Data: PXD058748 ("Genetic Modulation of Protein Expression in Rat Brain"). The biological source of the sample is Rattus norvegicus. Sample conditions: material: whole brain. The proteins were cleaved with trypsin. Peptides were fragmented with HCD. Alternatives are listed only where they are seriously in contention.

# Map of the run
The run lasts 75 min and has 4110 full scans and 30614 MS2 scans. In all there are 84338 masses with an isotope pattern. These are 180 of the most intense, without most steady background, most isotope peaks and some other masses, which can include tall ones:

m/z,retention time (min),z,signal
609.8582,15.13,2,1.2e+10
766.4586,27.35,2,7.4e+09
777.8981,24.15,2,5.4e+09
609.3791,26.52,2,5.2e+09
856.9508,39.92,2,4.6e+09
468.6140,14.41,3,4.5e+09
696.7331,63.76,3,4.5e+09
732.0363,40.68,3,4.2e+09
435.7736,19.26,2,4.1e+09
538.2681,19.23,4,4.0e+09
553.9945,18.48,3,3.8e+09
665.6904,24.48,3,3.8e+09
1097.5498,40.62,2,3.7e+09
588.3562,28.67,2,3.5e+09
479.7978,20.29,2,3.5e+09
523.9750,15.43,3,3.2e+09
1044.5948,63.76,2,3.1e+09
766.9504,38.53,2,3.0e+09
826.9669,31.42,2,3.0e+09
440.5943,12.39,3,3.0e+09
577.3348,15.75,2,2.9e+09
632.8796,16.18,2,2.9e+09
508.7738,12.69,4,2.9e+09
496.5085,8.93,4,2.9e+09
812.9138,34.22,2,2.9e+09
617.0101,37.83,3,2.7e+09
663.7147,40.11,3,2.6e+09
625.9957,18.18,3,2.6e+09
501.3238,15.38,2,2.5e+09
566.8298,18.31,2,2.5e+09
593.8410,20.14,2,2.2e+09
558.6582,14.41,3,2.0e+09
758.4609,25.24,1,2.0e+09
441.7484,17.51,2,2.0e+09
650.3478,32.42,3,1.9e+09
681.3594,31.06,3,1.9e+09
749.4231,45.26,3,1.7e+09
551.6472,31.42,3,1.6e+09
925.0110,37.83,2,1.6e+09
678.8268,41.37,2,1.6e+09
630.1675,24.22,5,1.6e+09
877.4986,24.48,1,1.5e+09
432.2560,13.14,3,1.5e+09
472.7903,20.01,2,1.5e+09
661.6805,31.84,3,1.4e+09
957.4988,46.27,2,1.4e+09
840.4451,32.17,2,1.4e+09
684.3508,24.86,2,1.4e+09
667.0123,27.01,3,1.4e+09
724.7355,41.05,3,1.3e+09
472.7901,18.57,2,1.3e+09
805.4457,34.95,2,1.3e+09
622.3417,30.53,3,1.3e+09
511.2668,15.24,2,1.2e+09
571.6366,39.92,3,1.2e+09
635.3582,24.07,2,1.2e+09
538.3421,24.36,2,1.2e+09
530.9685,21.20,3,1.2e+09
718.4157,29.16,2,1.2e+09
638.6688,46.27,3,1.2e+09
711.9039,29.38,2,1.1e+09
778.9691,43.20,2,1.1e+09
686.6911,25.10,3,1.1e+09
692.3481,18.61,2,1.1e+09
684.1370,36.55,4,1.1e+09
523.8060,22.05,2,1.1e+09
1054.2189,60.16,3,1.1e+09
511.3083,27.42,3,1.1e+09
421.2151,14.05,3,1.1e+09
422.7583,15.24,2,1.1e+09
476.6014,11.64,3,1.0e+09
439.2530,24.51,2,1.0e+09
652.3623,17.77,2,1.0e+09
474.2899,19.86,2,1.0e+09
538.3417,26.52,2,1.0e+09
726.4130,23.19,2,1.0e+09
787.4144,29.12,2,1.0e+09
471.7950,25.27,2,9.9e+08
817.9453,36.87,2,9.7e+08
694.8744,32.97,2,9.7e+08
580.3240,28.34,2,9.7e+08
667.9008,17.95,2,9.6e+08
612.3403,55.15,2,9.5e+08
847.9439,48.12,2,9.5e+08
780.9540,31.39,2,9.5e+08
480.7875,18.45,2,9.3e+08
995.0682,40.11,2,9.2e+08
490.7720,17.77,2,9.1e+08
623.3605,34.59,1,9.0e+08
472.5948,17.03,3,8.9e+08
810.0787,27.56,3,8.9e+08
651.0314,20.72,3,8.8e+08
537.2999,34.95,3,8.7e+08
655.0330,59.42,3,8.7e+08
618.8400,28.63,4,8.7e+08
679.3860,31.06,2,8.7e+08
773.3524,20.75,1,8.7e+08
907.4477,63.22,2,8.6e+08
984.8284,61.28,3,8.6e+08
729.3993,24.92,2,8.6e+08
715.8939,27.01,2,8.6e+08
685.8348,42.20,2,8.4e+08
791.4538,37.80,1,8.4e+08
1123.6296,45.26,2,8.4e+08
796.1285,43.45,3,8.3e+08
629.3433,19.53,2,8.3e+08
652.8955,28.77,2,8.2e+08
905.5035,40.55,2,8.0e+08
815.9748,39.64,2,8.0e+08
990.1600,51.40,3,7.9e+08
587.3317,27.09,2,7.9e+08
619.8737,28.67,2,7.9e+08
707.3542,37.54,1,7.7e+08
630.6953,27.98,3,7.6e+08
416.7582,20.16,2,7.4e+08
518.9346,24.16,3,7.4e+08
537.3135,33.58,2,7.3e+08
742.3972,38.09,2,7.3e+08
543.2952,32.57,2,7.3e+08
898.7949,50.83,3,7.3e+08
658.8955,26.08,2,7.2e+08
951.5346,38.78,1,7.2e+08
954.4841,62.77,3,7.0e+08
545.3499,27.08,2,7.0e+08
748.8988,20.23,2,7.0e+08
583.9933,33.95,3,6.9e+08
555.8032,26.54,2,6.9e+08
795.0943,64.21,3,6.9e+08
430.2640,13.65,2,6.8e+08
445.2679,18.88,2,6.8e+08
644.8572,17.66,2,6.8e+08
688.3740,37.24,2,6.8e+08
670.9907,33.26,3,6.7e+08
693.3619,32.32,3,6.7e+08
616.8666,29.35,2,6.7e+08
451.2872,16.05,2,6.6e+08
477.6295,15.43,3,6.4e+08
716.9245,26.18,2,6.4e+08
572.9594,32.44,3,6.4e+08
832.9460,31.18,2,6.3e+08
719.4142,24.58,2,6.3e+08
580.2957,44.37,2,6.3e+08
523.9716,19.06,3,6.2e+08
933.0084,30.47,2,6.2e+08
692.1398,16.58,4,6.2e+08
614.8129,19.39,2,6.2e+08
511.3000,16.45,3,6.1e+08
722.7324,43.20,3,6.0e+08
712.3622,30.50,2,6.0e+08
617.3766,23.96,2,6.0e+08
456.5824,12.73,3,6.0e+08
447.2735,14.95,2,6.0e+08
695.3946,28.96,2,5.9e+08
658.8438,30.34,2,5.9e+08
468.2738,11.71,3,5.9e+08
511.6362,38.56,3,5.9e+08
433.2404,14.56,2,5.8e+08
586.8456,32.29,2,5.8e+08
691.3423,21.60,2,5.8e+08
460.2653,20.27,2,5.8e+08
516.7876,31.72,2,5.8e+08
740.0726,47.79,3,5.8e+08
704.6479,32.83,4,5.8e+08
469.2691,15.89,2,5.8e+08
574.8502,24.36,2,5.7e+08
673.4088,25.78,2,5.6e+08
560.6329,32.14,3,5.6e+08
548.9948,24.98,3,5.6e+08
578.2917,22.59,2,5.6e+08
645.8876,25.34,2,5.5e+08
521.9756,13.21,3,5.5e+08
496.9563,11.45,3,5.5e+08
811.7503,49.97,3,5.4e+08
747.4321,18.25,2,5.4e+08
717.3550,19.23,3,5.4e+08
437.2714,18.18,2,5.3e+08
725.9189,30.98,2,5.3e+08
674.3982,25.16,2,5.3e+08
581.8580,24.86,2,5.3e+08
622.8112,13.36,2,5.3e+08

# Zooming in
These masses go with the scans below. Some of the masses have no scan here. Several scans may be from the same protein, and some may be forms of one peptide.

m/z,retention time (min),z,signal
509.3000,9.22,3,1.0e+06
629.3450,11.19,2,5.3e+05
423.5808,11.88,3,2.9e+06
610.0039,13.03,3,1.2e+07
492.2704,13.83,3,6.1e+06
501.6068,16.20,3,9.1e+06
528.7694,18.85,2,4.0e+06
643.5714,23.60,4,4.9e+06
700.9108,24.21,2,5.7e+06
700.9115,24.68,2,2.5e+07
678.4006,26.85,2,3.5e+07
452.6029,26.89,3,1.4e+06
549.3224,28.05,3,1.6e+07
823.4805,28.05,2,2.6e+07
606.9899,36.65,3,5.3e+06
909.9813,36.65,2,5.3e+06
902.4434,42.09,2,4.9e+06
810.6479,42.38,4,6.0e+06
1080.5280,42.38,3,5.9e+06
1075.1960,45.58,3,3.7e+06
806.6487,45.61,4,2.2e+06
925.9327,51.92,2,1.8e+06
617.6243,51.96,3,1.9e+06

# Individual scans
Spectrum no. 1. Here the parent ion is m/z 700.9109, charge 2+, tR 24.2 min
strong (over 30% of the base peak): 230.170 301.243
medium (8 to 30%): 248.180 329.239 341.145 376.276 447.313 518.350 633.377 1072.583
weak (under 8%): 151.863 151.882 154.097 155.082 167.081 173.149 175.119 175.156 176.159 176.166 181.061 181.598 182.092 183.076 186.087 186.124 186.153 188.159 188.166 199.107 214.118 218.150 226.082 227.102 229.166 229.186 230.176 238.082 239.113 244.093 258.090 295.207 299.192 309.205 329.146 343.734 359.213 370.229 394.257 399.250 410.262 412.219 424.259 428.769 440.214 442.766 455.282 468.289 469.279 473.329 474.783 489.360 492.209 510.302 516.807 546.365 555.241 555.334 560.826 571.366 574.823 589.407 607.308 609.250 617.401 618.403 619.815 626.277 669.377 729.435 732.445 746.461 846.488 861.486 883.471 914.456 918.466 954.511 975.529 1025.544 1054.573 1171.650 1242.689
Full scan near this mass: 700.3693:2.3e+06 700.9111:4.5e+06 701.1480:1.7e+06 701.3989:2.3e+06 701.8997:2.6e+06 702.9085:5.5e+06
Proposed sequence: [TMT6plex]-VPENVDAAK[TMT6plex] (0.99)
Source protein: NBAS subunit of NRZ tethering complex (Nbas, F1M0U5)
Peaks accounted for: {"cleaved tag": 230.170, "a1": 301.243, "b1": 329.239, "y3": 518.350, "y1": 376.276, "y8": 1072.583, "int. PEN": 341.145, "y2": 447.313, "y4": 633.377, "int. PENVD": 555.241, "y5": 732.445, "b6": 883.471, "y6": 846.488, "int. PENV": 440.214, "y7": 975.529, "b3": 555.334, "b4": 669.377, "b7": 954.511, "int. NVD": 329.146, "y8-H2O": 1054.573, "b8": 1025.544, "int. PENVDA": 626.277}

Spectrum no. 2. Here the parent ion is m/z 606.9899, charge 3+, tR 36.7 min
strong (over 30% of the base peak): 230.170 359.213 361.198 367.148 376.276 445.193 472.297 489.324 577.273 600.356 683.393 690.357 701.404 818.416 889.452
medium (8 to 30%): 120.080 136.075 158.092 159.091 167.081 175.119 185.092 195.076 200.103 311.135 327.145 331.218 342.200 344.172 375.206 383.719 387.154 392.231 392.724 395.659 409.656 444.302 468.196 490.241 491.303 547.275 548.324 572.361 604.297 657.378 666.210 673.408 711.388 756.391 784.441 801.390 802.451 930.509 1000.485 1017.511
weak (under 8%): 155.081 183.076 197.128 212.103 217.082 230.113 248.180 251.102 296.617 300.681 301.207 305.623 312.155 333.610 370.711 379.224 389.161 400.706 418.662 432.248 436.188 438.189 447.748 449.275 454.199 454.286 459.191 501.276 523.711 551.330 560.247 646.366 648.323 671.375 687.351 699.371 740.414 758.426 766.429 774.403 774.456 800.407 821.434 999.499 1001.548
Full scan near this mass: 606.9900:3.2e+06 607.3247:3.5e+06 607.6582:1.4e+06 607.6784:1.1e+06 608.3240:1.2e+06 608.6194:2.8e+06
Proposed sequence: [TMT6plex]-ELQTTQAQLSEWR (0.99)
Source protein: Myosin heavy chain 14 (Myh14, A0A8I6A9A3)
Peaks accounted for: {"b3": 600.356, "b2": 472.297, "y2": 361.198, "b1": 359.213, "y4": 577.273, "cleaved tag": 230.170, "y5": 690.357, "y7": 889.452, "b4": 701.404, "y6": 818.416, "b4-H2O": 683.393, "y1": 175.119, "y8": 1017.511, "y2-NH3": 344.172, "b5-H2O": 784.441, "y6-NH3": 801.390, "b5": 802.451, "W immonium": 159.091, "a3": 572.361, "y8-NH3": 1000.485, "a2": 444.302, "b6": 930.509, "int. QA": 200.103, "a4": 673.408, "a1": 331.218, "y1-NH3": 158.092, "y3": 490.241, "int. QT": 230.113, "y6-H2O": 800.407, "int. QT-H2O": 212.103, "a5": 774.456, "b7": 1001.548, "y4-NH3": 560.247, "y6-H2O++": 400.706, "y8-H2O": 999.499, "b2-H2O": 454.286, "int. SE": 217.082}

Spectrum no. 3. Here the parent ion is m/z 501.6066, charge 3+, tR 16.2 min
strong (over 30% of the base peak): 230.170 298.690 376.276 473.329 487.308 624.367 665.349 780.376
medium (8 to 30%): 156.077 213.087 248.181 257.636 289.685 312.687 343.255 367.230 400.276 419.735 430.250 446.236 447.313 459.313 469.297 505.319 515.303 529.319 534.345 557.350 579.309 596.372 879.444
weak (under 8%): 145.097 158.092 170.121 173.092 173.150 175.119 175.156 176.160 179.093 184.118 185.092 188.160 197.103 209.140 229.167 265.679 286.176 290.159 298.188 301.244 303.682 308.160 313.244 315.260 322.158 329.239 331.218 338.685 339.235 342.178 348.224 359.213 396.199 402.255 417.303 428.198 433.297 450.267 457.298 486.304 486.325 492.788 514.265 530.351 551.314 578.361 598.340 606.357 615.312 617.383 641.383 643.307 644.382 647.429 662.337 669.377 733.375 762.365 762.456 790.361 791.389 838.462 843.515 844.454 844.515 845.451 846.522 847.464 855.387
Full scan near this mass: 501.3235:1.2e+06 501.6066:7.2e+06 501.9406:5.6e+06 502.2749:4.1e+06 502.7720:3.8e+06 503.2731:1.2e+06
Proposed sequence: [TMT6plex]-IGSHVDC[Carbamidomethyl]EK[TMT6plex] (0.99)
Source protein: Caspase-9 (Casp9, A0A9K3Y7W8)
Peaks accounted for: {"b3": 487.308, "cleaved tag": 230.170, "y1": 376.276, "y4": 780.376, "y3": 665.349, "b4": 624.367, "a3": 459.313, "a4": 596.372, "b2": 400.276, "b4++": 312.687, "b6++": 419.735, "y2": 505.319, "b3-H2O": 469.297, "b1": 343.255, "y5": 879.444, "a1": 315.260, "b4-H2O++": 303.682, "b4-H2O": 606.357, "b6": 838.462, "y4-H2O": 762.365}
Probably co-isolated: [TMT6plex]-HM[Oxidation]EPDLSAK[TMT6plex], 3+, precursor 501.27. Ions: y2 447.313, b2 514.265, y3 534.345, b3 643.307, y4 647.429, y5 762.456, b5 855.387

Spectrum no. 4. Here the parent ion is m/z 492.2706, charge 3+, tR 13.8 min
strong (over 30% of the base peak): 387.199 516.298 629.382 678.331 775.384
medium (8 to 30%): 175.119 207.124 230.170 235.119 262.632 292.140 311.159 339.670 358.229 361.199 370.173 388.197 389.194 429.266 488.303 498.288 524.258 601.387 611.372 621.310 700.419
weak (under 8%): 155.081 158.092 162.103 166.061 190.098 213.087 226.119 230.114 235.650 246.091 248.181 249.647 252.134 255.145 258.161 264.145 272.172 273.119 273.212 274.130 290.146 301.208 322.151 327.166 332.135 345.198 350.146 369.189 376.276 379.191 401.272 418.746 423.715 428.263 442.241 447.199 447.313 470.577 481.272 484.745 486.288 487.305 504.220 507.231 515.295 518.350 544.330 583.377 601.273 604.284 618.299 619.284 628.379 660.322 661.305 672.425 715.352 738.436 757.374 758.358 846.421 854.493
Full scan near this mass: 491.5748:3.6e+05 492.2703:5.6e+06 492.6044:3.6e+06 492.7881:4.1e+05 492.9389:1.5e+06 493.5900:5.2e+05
Proposed sequence: [TMT6plex]-AGASLAPGPHPDR (0.99)
Source protein: MAP7 domain-containing protein 1 (Map7d1, A0A8I5ZM56)
Peaks accounted for: {"b4": 516.298, "b5": 629.382, "y3": 387.199, "y7": 775.384, "y6": 678.331, "b3": 429.266, "a5": 601.387, "b4-H2O": 498.288, "y1": 175.119, "b6": 700.419, "y7++": 388.197, "y5": 621.310, "a4": 488.303, "int. PH": 235.119, "y6++": 339.670, "y4++": 262.632, "int. PGPH": 389.194, "y4": 524.258, "y5++": 311.159, "cleaved tag": 230.170, "int. PH-CO": 207.124, "b5-H2O": 611.372, "int. GPH": 292.140, "y3-NH3": 370.173, "b2": 358.229, "a3": 401.272, "int. PGPHPD": 601.273, "b1": 301.208, "int. PG": 155.081, "a6": 672.425, "y8": 846.421, "y7-NH3": 758.358, "b8": 854.493, "y2-NH3": 273.119, "y6-NH3": 661.305, "y1-NH3": 158.092, "a1": 273.212, "y4-NH3": 507.231, "y7-H2O": 757.374, "int. PD": 213.087, "y2": 290.146, "y6-H2O": 660.322, "y8++": 423.715, "y5-NH3": 604.284, "y3-H2O": 369.189, "int. PHPD": 447.199, "int. HPD": 350.146, "int. PGP": 252.134, "int. APG": 226.119, "y7-H2O++": 379.191}

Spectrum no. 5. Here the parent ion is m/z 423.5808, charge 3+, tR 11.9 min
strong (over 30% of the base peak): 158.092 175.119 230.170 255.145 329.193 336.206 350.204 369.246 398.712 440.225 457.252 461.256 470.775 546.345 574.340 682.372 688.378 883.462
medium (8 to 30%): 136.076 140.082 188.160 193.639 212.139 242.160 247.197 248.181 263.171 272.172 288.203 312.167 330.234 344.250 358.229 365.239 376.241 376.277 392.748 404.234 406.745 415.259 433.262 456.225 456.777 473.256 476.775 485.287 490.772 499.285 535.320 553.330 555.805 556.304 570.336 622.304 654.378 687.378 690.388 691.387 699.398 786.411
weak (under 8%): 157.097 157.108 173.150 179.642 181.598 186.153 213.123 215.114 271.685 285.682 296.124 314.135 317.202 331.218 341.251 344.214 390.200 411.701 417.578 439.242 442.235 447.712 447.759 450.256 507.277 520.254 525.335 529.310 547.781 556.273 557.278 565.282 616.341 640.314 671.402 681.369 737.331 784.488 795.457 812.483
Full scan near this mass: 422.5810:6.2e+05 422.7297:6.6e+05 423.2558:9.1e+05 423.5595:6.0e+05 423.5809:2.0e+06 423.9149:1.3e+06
Proposed sequence: [TMT6plex]-RPSELQGPR (0.99)
Source protein: Family with sequence similarity 217, member B (Fam217b, D3ZSF0)
Peaks accounted for: {"y1": 175.119, "y2-NH3": 255.145, "cleaved tag": 230.170, "b4-NH3": 682.372, "y3": 329.193, "y4": 457.252, "y1-NH3": 158.092, "b4++": 350.204, "y4-NH3": 440.225, "y8": 883.462, "b6++": 470.775, "y5": 570.336, "b3-NH3": 553.330, "y2": 272.172, "b7++": 499.285, "b5++": 406.745, "y3-NH3": 312.167, "b7-NH3++": 490.772, "y7": 786.411, "b4": 699.398, "b1++": 193.639, "b5": 812.483, "y4-H2O": 439.242, "int. PSE": 314.135, "b5-NH3": 795.457, "b3++": 285.682, "a4": 671.402, "a5": 784.488, "y1-H2O": 157.108, "p-H2O+++": 417.578, "y6-H2O": 681.369, "y8++": 442.235, "int. PSE-H2O": 296.124}

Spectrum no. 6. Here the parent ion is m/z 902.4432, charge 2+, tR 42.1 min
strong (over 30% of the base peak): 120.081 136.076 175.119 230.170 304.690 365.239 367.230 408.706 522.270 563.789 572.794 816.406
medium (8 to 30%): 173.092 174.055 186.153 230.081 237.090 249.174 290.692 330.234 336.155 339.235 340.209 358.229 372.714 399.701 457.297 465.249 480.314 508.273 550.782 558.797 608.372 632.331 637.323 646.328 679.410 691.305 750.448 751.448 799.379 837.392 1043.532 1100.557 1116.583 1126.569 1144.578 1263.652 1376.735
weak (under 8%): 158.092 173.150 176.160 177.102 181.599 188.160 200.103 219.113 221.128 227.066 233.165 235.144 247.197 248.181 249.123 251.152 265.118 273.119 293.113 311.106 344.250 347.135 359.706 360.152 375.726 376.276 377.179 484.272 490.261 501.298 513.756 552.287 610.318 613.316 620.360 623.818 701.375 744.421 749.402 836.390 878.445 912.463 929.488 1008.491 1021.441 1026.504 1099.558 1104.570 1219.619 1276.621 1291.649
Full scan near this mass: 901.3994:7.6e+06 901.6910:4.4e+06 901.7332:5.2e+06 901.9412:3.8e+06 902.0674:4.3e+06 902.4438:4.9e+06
Proposed sequence: [TMT6plex]-RDEADINTFIYM[Oxidation]A (0.99)
Source protein: Cullin-5 (Cul5, Q9JJ31)
Peaks accounted for: {"F immonium": 120.081, "cleaved tag": 230.170, "b7++": 522.270, "b8-H2O++": 563.789, "Y immonium": 136.076, "b5": 816.406, "b8++": 572.794, "a9": 1263.652, "b5-NH3": 799.379, "y2-CH4SO": 173.092, "y2": 237.090, "y3-CH4SO": 336.155, "b7": 1043.532, "a8": 1116.583, "b8-H2O": 1126.569, "b9++": 646.328, "b9-H2O++": 637.323, "b6++": 465.249, "b8": 1144.578, "b9": 1291.649, "b2": 501.298, "b6": 929.488, "b2-NH3": 484.272, "b7-NH3++": 513.756, "b6-NH3": 912.463, "b4": 701.375, "b7-NH3": 1026.504, "b3-NH3": 613.316}

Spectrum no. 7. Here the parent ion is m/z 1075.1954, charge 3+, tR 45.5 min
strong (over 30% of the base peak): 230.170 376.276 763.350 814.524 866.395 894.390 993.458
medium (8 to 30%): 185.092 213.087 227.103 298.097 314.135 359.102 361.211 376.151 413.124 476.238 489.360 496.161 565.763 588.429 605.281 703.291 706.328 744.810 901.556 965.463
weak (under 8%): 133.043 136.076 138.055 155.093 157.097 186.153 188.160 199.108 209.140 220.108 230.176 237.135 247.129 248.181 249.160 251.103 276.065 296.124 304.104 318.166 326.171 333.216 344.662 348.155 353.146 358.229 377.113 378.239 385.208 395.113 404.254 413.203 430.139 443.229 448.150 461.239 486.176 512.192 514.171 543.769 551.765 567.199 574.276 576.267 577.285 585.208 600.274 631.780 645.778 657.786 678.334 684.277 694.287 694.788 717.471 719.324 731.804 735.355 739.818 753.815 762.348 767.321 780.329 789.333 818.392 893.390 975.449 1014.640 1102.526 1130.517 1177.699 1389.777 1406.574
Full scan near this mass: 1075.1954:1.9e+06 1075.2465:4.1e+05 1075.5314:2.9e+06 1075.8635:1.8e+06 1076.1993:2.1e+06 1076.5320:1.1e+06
Proposed sequence: [TMT6plex]-MDETGMVHC[Carbamidomethyl]DTAVGTPDYISPEVLK[TMT6plex] (0.99)
Source protein: Rho-associated protein kinase 2 (Rock2, Q62868)
Peaks accounted for: {"b6": 894.390, "b7": 993.458, "b5": 763.350, "cleaved tag": 230.170, "a6": 866.395, "y1": 376.276, "y5": 814.524, "b10++": 703.291, "y2": 489.360, "b2": 476.238, "int. PD": 213.087, "b11-H2O++": 744.810, "b8++": 565.763, "int. PDY": 376.151, "a7": 965.463, "y6": 901.556, "y3": 588.429, "int. HC[Carbamidomethyl]D": 413.124, "b3": 605.281, "b4": 706.328, "int. HC[Carbamidomethyl]": 298.097, "int. PE": 227.103, "int. SP": 185.092, "int. TPD": 314.135, "int. C[Carbamidomethyl]DT-H2O": 359.102, "b1": 361.211, "int. PEV": 326.171, "b11++": 753.815, "b8": 1130.517, "b9++": 645.778, "int. C[Carbamidomethyl]D": 276.065, "int. C[Carbamidomethyl]DT": 377.113, "Y immonium": 136.076, "int. VH": 237.135, "b12-H2O++": 780.329, "a1": 333.216, "b12++": 789.333, "int. TP": 199.108, "a4": 678.334, "a3": 577.285, "int. SPEV": 413.203, "int. TPD-H2O": 296.124, "y4": 717.471, "a5": 735.355, "y7": 1014.640, "int. YISP": 461.239, "int. HC[Carbamidomethyl]DT": 514.171, "y8": 1177.699, "int. VH-CO": 209.140, "y10": 1389.777, "a8": 1102.526, "int. VG": 157.097, "int. PDYIS": 576.267, "C(cam) immonium": 133.043, "int. VHC[Carbamidomethyl]D": 512.192, "b7-H2O": 975.449, "b10-H2O++ M+1": 694.788, "int. C[Carbamidomethyl]DTA": 448.150, "b10-H2O++": 694.287}

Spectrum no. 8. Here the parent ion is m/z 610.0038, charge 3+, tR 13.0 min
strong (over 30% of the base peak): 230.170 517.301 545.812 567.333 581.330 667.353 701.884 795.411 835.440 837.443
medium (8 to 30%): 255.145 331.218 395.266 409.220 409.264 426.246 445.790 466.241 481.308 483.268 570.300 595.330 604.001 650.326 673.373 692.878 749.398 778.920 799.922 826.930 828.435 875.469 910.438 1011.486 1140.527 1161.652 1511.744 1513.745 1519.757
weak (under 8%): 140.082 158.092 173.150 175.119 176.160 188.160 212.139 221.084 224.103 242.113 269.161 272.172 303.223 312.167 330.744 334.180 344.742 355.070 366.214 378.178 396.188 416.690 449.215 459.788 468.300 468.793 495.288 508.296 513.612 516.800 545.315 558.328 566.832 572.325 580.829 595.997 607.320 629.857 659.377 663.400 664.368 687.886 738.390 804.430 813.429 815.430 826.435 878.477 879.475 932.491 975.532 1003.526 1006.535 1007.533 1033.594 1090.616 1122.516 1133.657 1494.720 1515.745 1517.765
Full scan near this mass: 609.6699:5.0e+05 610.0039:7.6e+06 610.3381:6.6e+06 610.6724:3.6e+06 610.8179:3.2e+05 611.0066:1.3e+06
Proposed sequence: [TMT6plex]-TK[TMT6plex]ETDGAPSGPGPR (0.99)
Source protein: Centriole, cilia and spindle-associated protein (Ccsap, A0ABK0LGN9)
Peaks accounted for: {"y9": 795.411, "b5++": 517.301, "b7++": 581.330, "b6++": 545.812, "y7": 667.353, "cleaved tag": 230.170, "b10++": 701.884, "y2-NH3": 255.145, "b3++": 409.264, "y11": 1011.486, "y4-NH3": 409.220, "p-H2O+++": 604.001, "b9++": 673.373, "b10-H2O++": 692.878, "y13++": 749.398, "y6": 570.300, "y5-NH3": 466.241, "y12": 1140.527, "b7": 1161.652, "y5": 483.268, "y10": 910.438, "y7-NH3": 650.326, "y4": 426.246, "b1": 331.218, "b12++": 778.920, "y3-NH3": 312.167, "y1": 175.119, "a7": 1133.657, "b4++": 459.788, "b8++": 629.857, "b9-H2O++": 664.368, "b6": 1090.616, "y8": 738.390, "b5": 1033.594, "int. PSG-H2O": 224.103, "b7-H2O++": 572.325, "y7++": 334.180, "y1-NH3": 158.092, "b2++": 344.742, "y2": 272.172, "a1": 303.223, "int. PSG": 242.113, "y12-H2O": 1122.516, "b5-H2O++": 508.296, "int. PSGPG": 396.188}

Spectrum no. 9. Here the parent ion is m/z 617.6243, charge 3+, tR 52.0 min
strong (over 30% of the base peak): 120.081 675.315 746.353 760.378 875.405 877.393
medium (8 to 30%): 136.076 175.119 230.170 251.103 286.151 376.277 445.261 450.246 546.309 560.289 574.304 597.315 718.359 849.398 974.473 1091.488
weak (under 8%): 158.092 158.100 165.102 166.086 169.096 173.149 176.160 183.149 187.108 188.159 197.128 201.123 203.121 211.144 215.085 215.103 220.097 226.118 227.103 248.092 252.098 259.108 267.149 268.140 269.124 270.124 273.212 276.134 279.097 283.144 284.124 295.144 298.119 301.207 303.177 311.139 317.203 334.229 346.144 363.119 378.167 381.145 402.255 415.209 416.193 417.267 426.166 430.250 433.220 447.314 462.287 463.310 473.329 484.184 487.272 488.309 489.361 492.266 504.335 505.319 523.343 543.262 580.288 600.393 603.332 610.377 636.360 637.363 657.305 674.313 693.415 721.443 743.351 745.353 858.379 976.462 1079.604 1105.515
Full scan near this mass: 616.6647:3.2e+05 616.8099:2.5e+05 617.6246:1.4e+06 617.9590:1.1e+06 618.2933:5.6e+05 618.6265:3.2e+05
Proposed sequence: [TMT6plex]-SQDDAMVDYFFQR (0.99)
Source protein: Pumilio homolog 1 (Pum1, A6ISP6)
Peaks accounted for: {"b4": 675.315, "b5": 746.353, "y6": 875.405, "y5": 760.378, "F immonium": 120.081, "b6": 877.393, "cleaved tag": 230.170, "Y immonium": 136.076, "y4": 597.315, "y7": 974.473, "y1": 175.119, "b3": 560.289, "y3": 450.246, "int. DY-CO": 251.103, "a6": 849.398, "b8": 1091.488, "y2-NH3": 286.151, "a5": 718.359, "b2": 445.261, "int. FQ": 276.134, "y3-NH3": 433.220, "int. DY": 279.097, "y2": 303.177, "b1": 317.203, "int. YF-CO": 283.144, "int. FF-CO": 267.149, "int. DYF": 426.166, "y8": 1105.515, "b3-NH3": 543.262, "y1-NH3": 158.092, "int. YF": 311.139, "int. MVD": 346.144, "y6-NH3": 858.379, "y4-NH3": 580.288, "int. VD": 215.103, "int. VDY": 378.167, "b7": 976.462, "int. VD-CO": 187.108, "a2": 417.267, "int. FF": 295.144, "b4-H2O": 657.305, "y5-NH3": 743.351}

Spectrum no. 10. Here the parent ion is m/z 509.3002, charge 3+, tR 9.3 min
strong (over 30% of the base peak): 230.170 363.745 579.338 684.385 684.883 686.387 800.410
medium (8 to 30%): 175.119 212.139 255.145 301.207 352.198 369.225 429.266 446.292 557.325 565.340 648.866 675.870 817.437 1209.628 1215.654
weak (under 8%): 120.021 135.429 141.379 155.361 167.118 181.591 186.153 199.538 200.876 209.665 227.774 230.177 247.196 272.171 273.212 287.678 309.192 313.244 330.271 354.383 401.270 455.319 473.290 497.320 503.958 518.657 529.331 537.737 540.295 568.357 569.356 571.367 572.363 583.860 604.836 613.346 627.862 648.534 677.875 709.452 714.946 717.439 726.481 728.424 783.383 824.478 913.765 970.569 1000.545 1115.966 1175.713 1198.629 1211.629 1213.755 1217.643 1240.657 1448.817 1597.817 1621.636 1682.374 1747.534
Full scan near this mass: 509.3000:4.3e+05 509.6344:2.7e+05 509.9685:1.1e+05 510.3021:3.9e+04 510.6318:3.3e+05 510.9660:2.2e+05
Proposed sequence: [TMT6plex]-AQQQDK[TMT6plex]PPR (0.99)
Source protein: Protein PRRC2A (Prrc2a, Q6MG48)
Peaks accounted for: {"y4++": 363.745, "cleaved tag": 230.170, "b5": 800.410, "b6++": 579.338, "y3": 369.225, "y3-NH3": 352.198, "b2": 429.266, "y1": 175.119, "b1": 301.207, "y2-NH3": 255.145, "b3": 557.325, "y4": 726.481, "b5-NH3": 783.383, "y8-NH3++": 604.836, "a1": 273.212, "int. K[TMT6plex]P": 455.319, "y8++": 613.346, "a3": 529.331, "a2": 401.270, "y4-NH3": 709.452, "b7++": 627.862, "b3-NH3": 540.295, "int. DK[TMT6plex]": 473.290, "y2": 272.171, "y5-NH3": 824.478}

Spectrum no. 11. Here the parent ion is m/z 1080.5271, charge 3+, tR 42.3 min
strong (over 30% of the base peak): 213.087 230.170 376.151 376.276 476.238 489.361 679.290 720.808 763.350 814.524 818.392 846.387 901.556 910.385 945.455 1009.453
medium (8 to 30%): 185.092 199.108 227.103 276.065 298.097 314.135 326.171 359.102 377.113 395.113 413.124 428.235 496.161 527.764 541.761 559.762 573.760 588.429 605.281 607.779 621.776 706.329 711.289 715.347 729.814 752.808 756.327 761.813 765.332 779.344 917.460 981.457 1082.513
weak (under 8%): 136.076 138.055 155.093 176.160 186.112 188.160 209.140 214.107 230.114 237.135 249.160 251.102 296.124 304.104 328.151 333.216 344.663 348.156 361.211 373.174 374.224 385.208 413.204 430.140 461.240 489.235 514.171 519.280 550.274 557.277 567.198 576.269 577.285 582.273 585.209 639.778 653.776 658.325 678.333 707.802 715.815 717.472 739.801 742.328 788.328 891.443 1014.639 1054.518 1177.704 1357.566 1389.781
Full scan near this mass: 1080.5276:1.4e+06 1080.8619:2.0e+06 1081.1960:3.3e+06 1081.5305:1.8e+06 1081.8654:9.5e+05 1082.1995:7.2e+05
Relative to scan 7, the neutral mass is about 16.00 Da heavier. Shared peaks include scan 7's y2, y3, y4, y5, y6, y7, y8 and y10. Moved by the same mass, divided by the ion's charge: scan 7's b6 to 910.385, b7 to 1009.453, b8++ to 573.760, b9++ to 653.776, b10++ to 711.289.
Proposed sequence: [TMT6plex]-MDETGM[Oxidation]VHC[Carbamidomethyl]DTAVGTPDYISPEVLK[TMT6plex] (0.99)
Source protein: Rho-associated protein kinase 2 (Rock2, Q62868)
Peaks accounted for: {"b6-CH4SO": 846.387, "b7-CH4SO": 945.455, "cleaved tag": 230.170, "y1": 376.276, "y5": 814.524, "y2": 489.361, "b5": 763.350, "b6": 910.385, "y6": 901.556, "int. PDY": 376.151, "b2": 476.238, "b7": 1009.453, "y3": 588.429, "b10++": 711.289, "int. HC[Carbamidomethyl]D": 413.124, "int. TPD": 314.135, "b8-CH4SO": 1082.513, "int. C[Carbamidomethyl]DT-H2O": 359.102, "b11-H2O++": 752.808, "b3": 605.281, "int. PEV": 326.171, "b4": 706.329, "b8++": 573.760, "int. C[Carbamidomethyl]DT": 377.113, "b11++": 761.813, "a7": 981.457, "int. PDYIS": 576.269, "y4": 717.472, "Y immonium": 136.076, "int. YISP": 461.240, "b1": 361.211, "b9++": 653.776, "y8": 1177.704, "int. TPD-H2O": 296.124, "int. SPEV": 413.204, "y7": 1014.639, "int. PDYI": 489.235, "b12-H2O++": 788.328, "a3": 577.285, "a4": 678.333, "y10": 1389.781, "a1": 333.216, "int. HC[Carbamidomethyl]DT": 514.171, "b10-CH4SO": 1357.566}

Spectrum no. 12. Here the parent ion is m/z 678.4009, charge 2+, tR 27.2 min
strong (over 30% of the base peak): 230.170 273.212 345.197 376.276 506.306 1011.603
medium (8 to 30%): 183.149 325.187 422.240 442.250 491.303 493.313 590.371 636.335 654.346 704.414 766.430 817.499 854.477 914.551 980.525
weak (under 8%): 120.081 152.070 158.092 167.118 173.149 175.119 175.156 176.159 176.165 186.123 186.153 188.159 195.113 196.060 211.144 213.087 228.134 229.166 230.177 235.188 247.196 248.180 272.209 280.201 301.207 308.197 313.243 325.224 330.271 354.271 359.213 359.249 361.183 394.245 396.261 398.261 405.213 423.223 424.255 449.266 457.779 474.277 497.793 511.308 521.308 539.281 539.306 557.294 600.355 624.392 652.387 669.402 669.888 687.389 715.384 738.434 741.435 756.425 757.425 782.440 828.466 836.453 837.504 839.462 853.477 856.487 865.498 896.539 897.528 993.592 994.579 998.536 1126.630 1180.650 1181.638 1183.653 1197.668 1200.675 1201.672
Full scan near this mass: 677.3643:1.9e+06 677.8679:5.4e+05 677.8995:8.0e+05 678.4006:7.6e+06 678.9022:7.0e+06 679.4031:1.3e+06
Proposed sequence: [TMT6plex]-DPPLNVDK[TMT6plex] (0.99)
Source protein: Ras-related protein M-Ras (Mras, P97538)
Peaks accounted for: {"b1": 345.197, "y7": 1011.603, "cleaved tag": 230.170, "y1": 376.276, "y7++": 506.306, "y6": 914.551, "y4": 704.414, "y2": 491.303, "int. PPLNVD": 636.335, "y3": 590.371, "int. PPLN": 422.240, "y5": 817.499, "b2": 442.250, "b5": 766.430, "int. PL-CO": 183.149, "b7": 980.525, "int. PLN": 325.187, "y6++": 457.779, "a4": 624.392, "b4": 652.387, "int. PPLNV": 521.308, "int. PL": 211.144, "y4-NH3": 687.389, "int. PPL": 308.197, "b6": 865.498, "int. PLNV": 424.255, "y7-NH3": 994.579, "a5": 738.434, "y7-H2O": 993.592, "int. PLNVD": 539.281, "y7-NH3++": 497.793, "int. PP-CO": 167.118, "p-NH3++": 669.888, "a3": 511.308, "a6": 837.504, "int. LN": 228.134, "y1-NH3": 359.249, "y6-H2O": 896.539, "b3": 539.306, "y2-NH3": 474.277, "y6-NH3++": 449.266, "int. PP": 195.113, "y6-NH3": 897.528}

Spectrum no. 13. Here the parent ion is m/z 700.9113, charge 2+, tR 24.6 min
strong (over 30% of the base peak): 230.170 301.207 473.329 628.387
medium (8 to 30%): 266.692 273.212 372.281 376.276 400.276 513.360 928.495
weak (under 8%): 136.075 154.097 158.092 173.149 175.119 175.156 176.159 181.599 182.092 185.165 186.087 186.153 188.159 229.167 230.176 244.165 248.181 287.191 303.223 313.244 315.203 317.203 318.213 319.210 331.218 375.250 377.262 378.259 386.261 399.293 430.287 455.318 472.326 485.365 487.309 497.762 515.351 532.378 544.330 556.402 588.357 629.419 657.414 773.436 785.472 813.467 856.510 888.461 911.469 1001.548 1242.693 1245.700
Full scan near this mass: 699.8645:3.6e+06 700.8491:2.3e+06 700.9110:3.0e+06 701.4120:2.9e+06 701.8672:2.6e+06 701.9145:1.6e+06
Proposed sequence: [TMT6plex]-AVLDANDPK[TMT6plex] (0.99)
Source protein: Sterol-4-alpha-carboxylate 3-dehydrogenase, decarboxylating (Nsdhl, Q5PPL3)
Peaks accounted for: {"y2": 473.329, "cleaved tag": 230.170, "b1": 301.207, "b4": 628.387, "b2": 400.276, "b7": 928.495, "a1": 273.212, "y1": 376.276, "a2": 372.281, "b3": 513.360, "b6": 813.467, "y5": 773.436, "a3": 485.365, "y3": 588.357, "b7-NH3": 911.469, "y6": 888.461, "y7": 1001.548, "y2-H2O": 455.318, "a6": 785.472, "int. AN-CO": 158.092, "int. AN": 186.087}

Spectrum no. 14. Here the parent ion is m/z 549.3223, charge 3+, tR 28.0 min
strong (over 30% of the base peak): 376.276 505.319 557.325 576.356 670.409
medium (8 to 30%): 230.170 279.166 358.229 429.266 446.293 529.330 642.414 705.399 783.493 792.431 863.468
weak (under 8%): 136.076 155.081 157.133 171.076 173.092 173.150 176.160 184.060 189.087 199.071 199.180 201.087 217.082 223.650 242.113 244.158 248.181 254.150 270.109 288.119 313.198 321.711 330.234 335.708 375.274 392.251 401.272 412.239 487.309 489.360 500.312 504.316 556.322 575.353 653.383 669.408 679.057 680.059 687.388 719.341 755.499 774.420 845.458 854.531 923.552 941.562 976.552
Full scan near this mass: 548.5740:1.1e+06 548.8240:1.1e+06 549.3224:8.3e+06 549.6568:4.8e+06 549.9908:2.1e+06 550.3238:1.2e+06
Proposed sequence: [TMT6plex]-QAQILASEAEK[TMT6plex] (0.99)
Source protein: Stomatin-like protein 2, mitochondrial (Stoml2, Q4FZT0)
Peaks accounted for: {"b3": 557.325, "b4": 670.409, "y3": 576.356, "y1": 376.276, "y2": 505.319, "b2": 429.266, "b5": 783.493, "cleaved tag": 230.170, "y5": 792.431, "b1": 358.229, "y6": 863.468, "a4": 642.414, "a3": 529.330, "y4": 705.399, "b6": 854.531, "y2-H2O": 487.309, "int. SE": 217.082, "b7-H2O": 923.552, "int. SE-CO": 189.087, "y4-H2O": 687.388, "int. SE-H2O": 199.071, "y6-H2O": 845.458, "int. ASE-H2O": 270.109, "y2-H2O++": 244.158, "a1": 330.234, "int. ASE": 288.119, "a2": 401.272, "y5-H2O": 774.420, "a5": 755.499, "y7": 976.552, "int. EA-CO": 173.092, "b4-NH3": 653.383, "b7": 941.562, "int. EA": 201.087, "b2-NH3": 412.239}

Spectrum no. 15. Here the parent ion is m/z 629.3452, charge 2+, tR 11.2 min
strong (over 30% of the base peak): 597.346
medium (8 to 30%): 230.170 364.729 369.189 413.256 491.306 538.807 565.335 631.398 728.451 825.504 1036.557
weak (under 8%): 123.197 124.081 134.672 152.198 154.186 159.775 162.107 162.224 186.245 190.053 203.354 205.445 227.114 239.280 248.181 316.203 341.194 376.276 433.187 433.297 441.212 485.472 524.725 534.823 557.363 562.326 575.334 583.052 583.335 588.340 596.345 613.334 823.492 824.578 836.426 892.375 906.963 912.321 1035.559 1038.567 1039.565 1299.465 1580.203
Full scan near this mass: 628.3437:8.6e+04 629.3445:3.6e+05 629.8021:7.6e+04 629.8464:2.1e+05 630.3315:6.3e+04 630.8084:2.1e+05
Proposed sequence: [Acetyl]-M[Oxidation]SRPPPTGK[TMT6plex] (0.99)
Source protein: Rho-associated protein kinase 2 (Rock2, Q62868)
Peaks accounted for: {"p-CH4SO++": 597.346, "y6": 825.504, "b3-CH4SO": 369.189, "y5": 728.451, "y7++": 491.306, "cleaved tag": 230.170, "y5++": 364.729, "y6++": 413.256, "y4": 631.398, "y2": 433.297, "int. SRP": 341.194, "y8++": 534.823, "y1": 376.276, "b3": 433.187, "y4++": 316.203, "b1": 190.053}

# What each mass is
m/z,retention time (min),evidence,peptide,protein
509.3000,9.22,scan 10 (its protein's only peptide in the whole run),[TMT6plex]-AQQQDK[TMT6plex]PPR,Prrc2a (rests on one peptide)
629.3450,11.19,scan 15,[Acetyl]-M[Oxidation]SRPPPTGK[TMT6plex],Rock2
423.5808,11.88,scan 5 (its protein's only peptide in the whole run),[TMT6plex]-RPSELQGPR,Fam217b (rests on one peptide)
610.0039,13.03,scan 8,[TMT6plex]-TK[TMT6plex]ETDGAPSGPGPR,Ccsap
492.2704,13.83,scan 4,[TMT6plex]-AGASLAPGPHPDR,Map7d1
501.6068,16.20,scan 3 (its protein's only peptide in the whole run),[TMT6plex]-IGSHVDC[Carbamidomethyl]EK[TMT6plex],Casp9 (rests on one peptide)
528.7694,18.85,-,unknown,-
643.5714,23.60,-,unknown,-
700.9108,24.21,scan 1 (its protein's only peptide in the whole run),[TMT6plex]-VPENVDAAK[TMT6plex],Nbas (rests on one peptide)
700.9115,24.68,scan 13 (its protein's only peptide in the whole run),[TMT6plex]-AVLDANDPK[TMT6plex],Nsdhl (rests on one peptide)
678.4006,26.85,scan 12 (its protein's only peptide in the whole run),[TMT6plex]-DPPLNVDK[TMT6plex],Mras (rests on one peptide)
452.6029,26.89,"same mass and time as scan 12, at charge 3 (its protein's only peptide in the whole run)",[TMT6plex]-DPPLNVDK[TMT6plex],Mras (rests on one peptide)
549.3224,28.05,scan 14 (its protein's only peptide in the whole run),[TMT6plex]-QAQILASEAEK[TMT6plex],Stoml2 (rests on one peptide)
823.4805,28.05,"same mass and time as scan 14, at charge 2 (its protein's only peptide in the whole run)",[TMT6plex]-QAQILASEAEK[TMT6plex],Stoml2 (rests on one peptide)
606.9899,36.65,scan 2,[TMT6plex]-ELQTTQAQLSEWR,Myh14
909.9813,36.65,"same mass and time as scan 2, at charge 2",[TMT6plex]-ELQTTQAQLSEWR,Myh14
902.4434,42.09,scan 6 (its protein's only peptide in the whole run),[TMT6plex]-RDEADINTFIYM[Oxidation]A,Cul5 (rests on one peptide)
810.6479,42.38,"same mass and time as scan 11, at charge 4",[TMT6plex]-MDETGM[Oxidation]VHC[Carbamidomethyl]DTAVGTPDYISPEVLK[TMT6plex],Rock2
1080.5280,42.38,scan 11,[TMT6plex]-MDETGM[Oxidation]VHC[Carbamidomethyl]DTAVGTPDYISPEVLK[TMT6plex],Rock2
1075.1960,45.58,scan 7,[TMT6plex]-MDETGMVHC[Carbamidomethyl]DTAVGTPDYISPEVLK[TMT6plex],Rock2
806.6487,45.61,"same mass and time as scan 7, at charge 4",[TMT6plex]-MDETGMVHC[Carbamidomethyl]DTAVGTPDYISPEVLK[TMT6plex],Rock2
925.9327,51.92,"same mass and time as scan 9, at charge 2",[TMT6plex]-SQDDAMVDYFFQR,Pum1
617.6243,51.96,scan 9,[TMT6plex]-SQDDAMVDYFFQR,Pum1

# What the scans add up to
- Scans 7, 11 and 15: 2 peptides of Rho-associated protein kinase 2 (Rock2, Q62868). These scans cover residues 1-9 and 239-263 of its 1388 residues.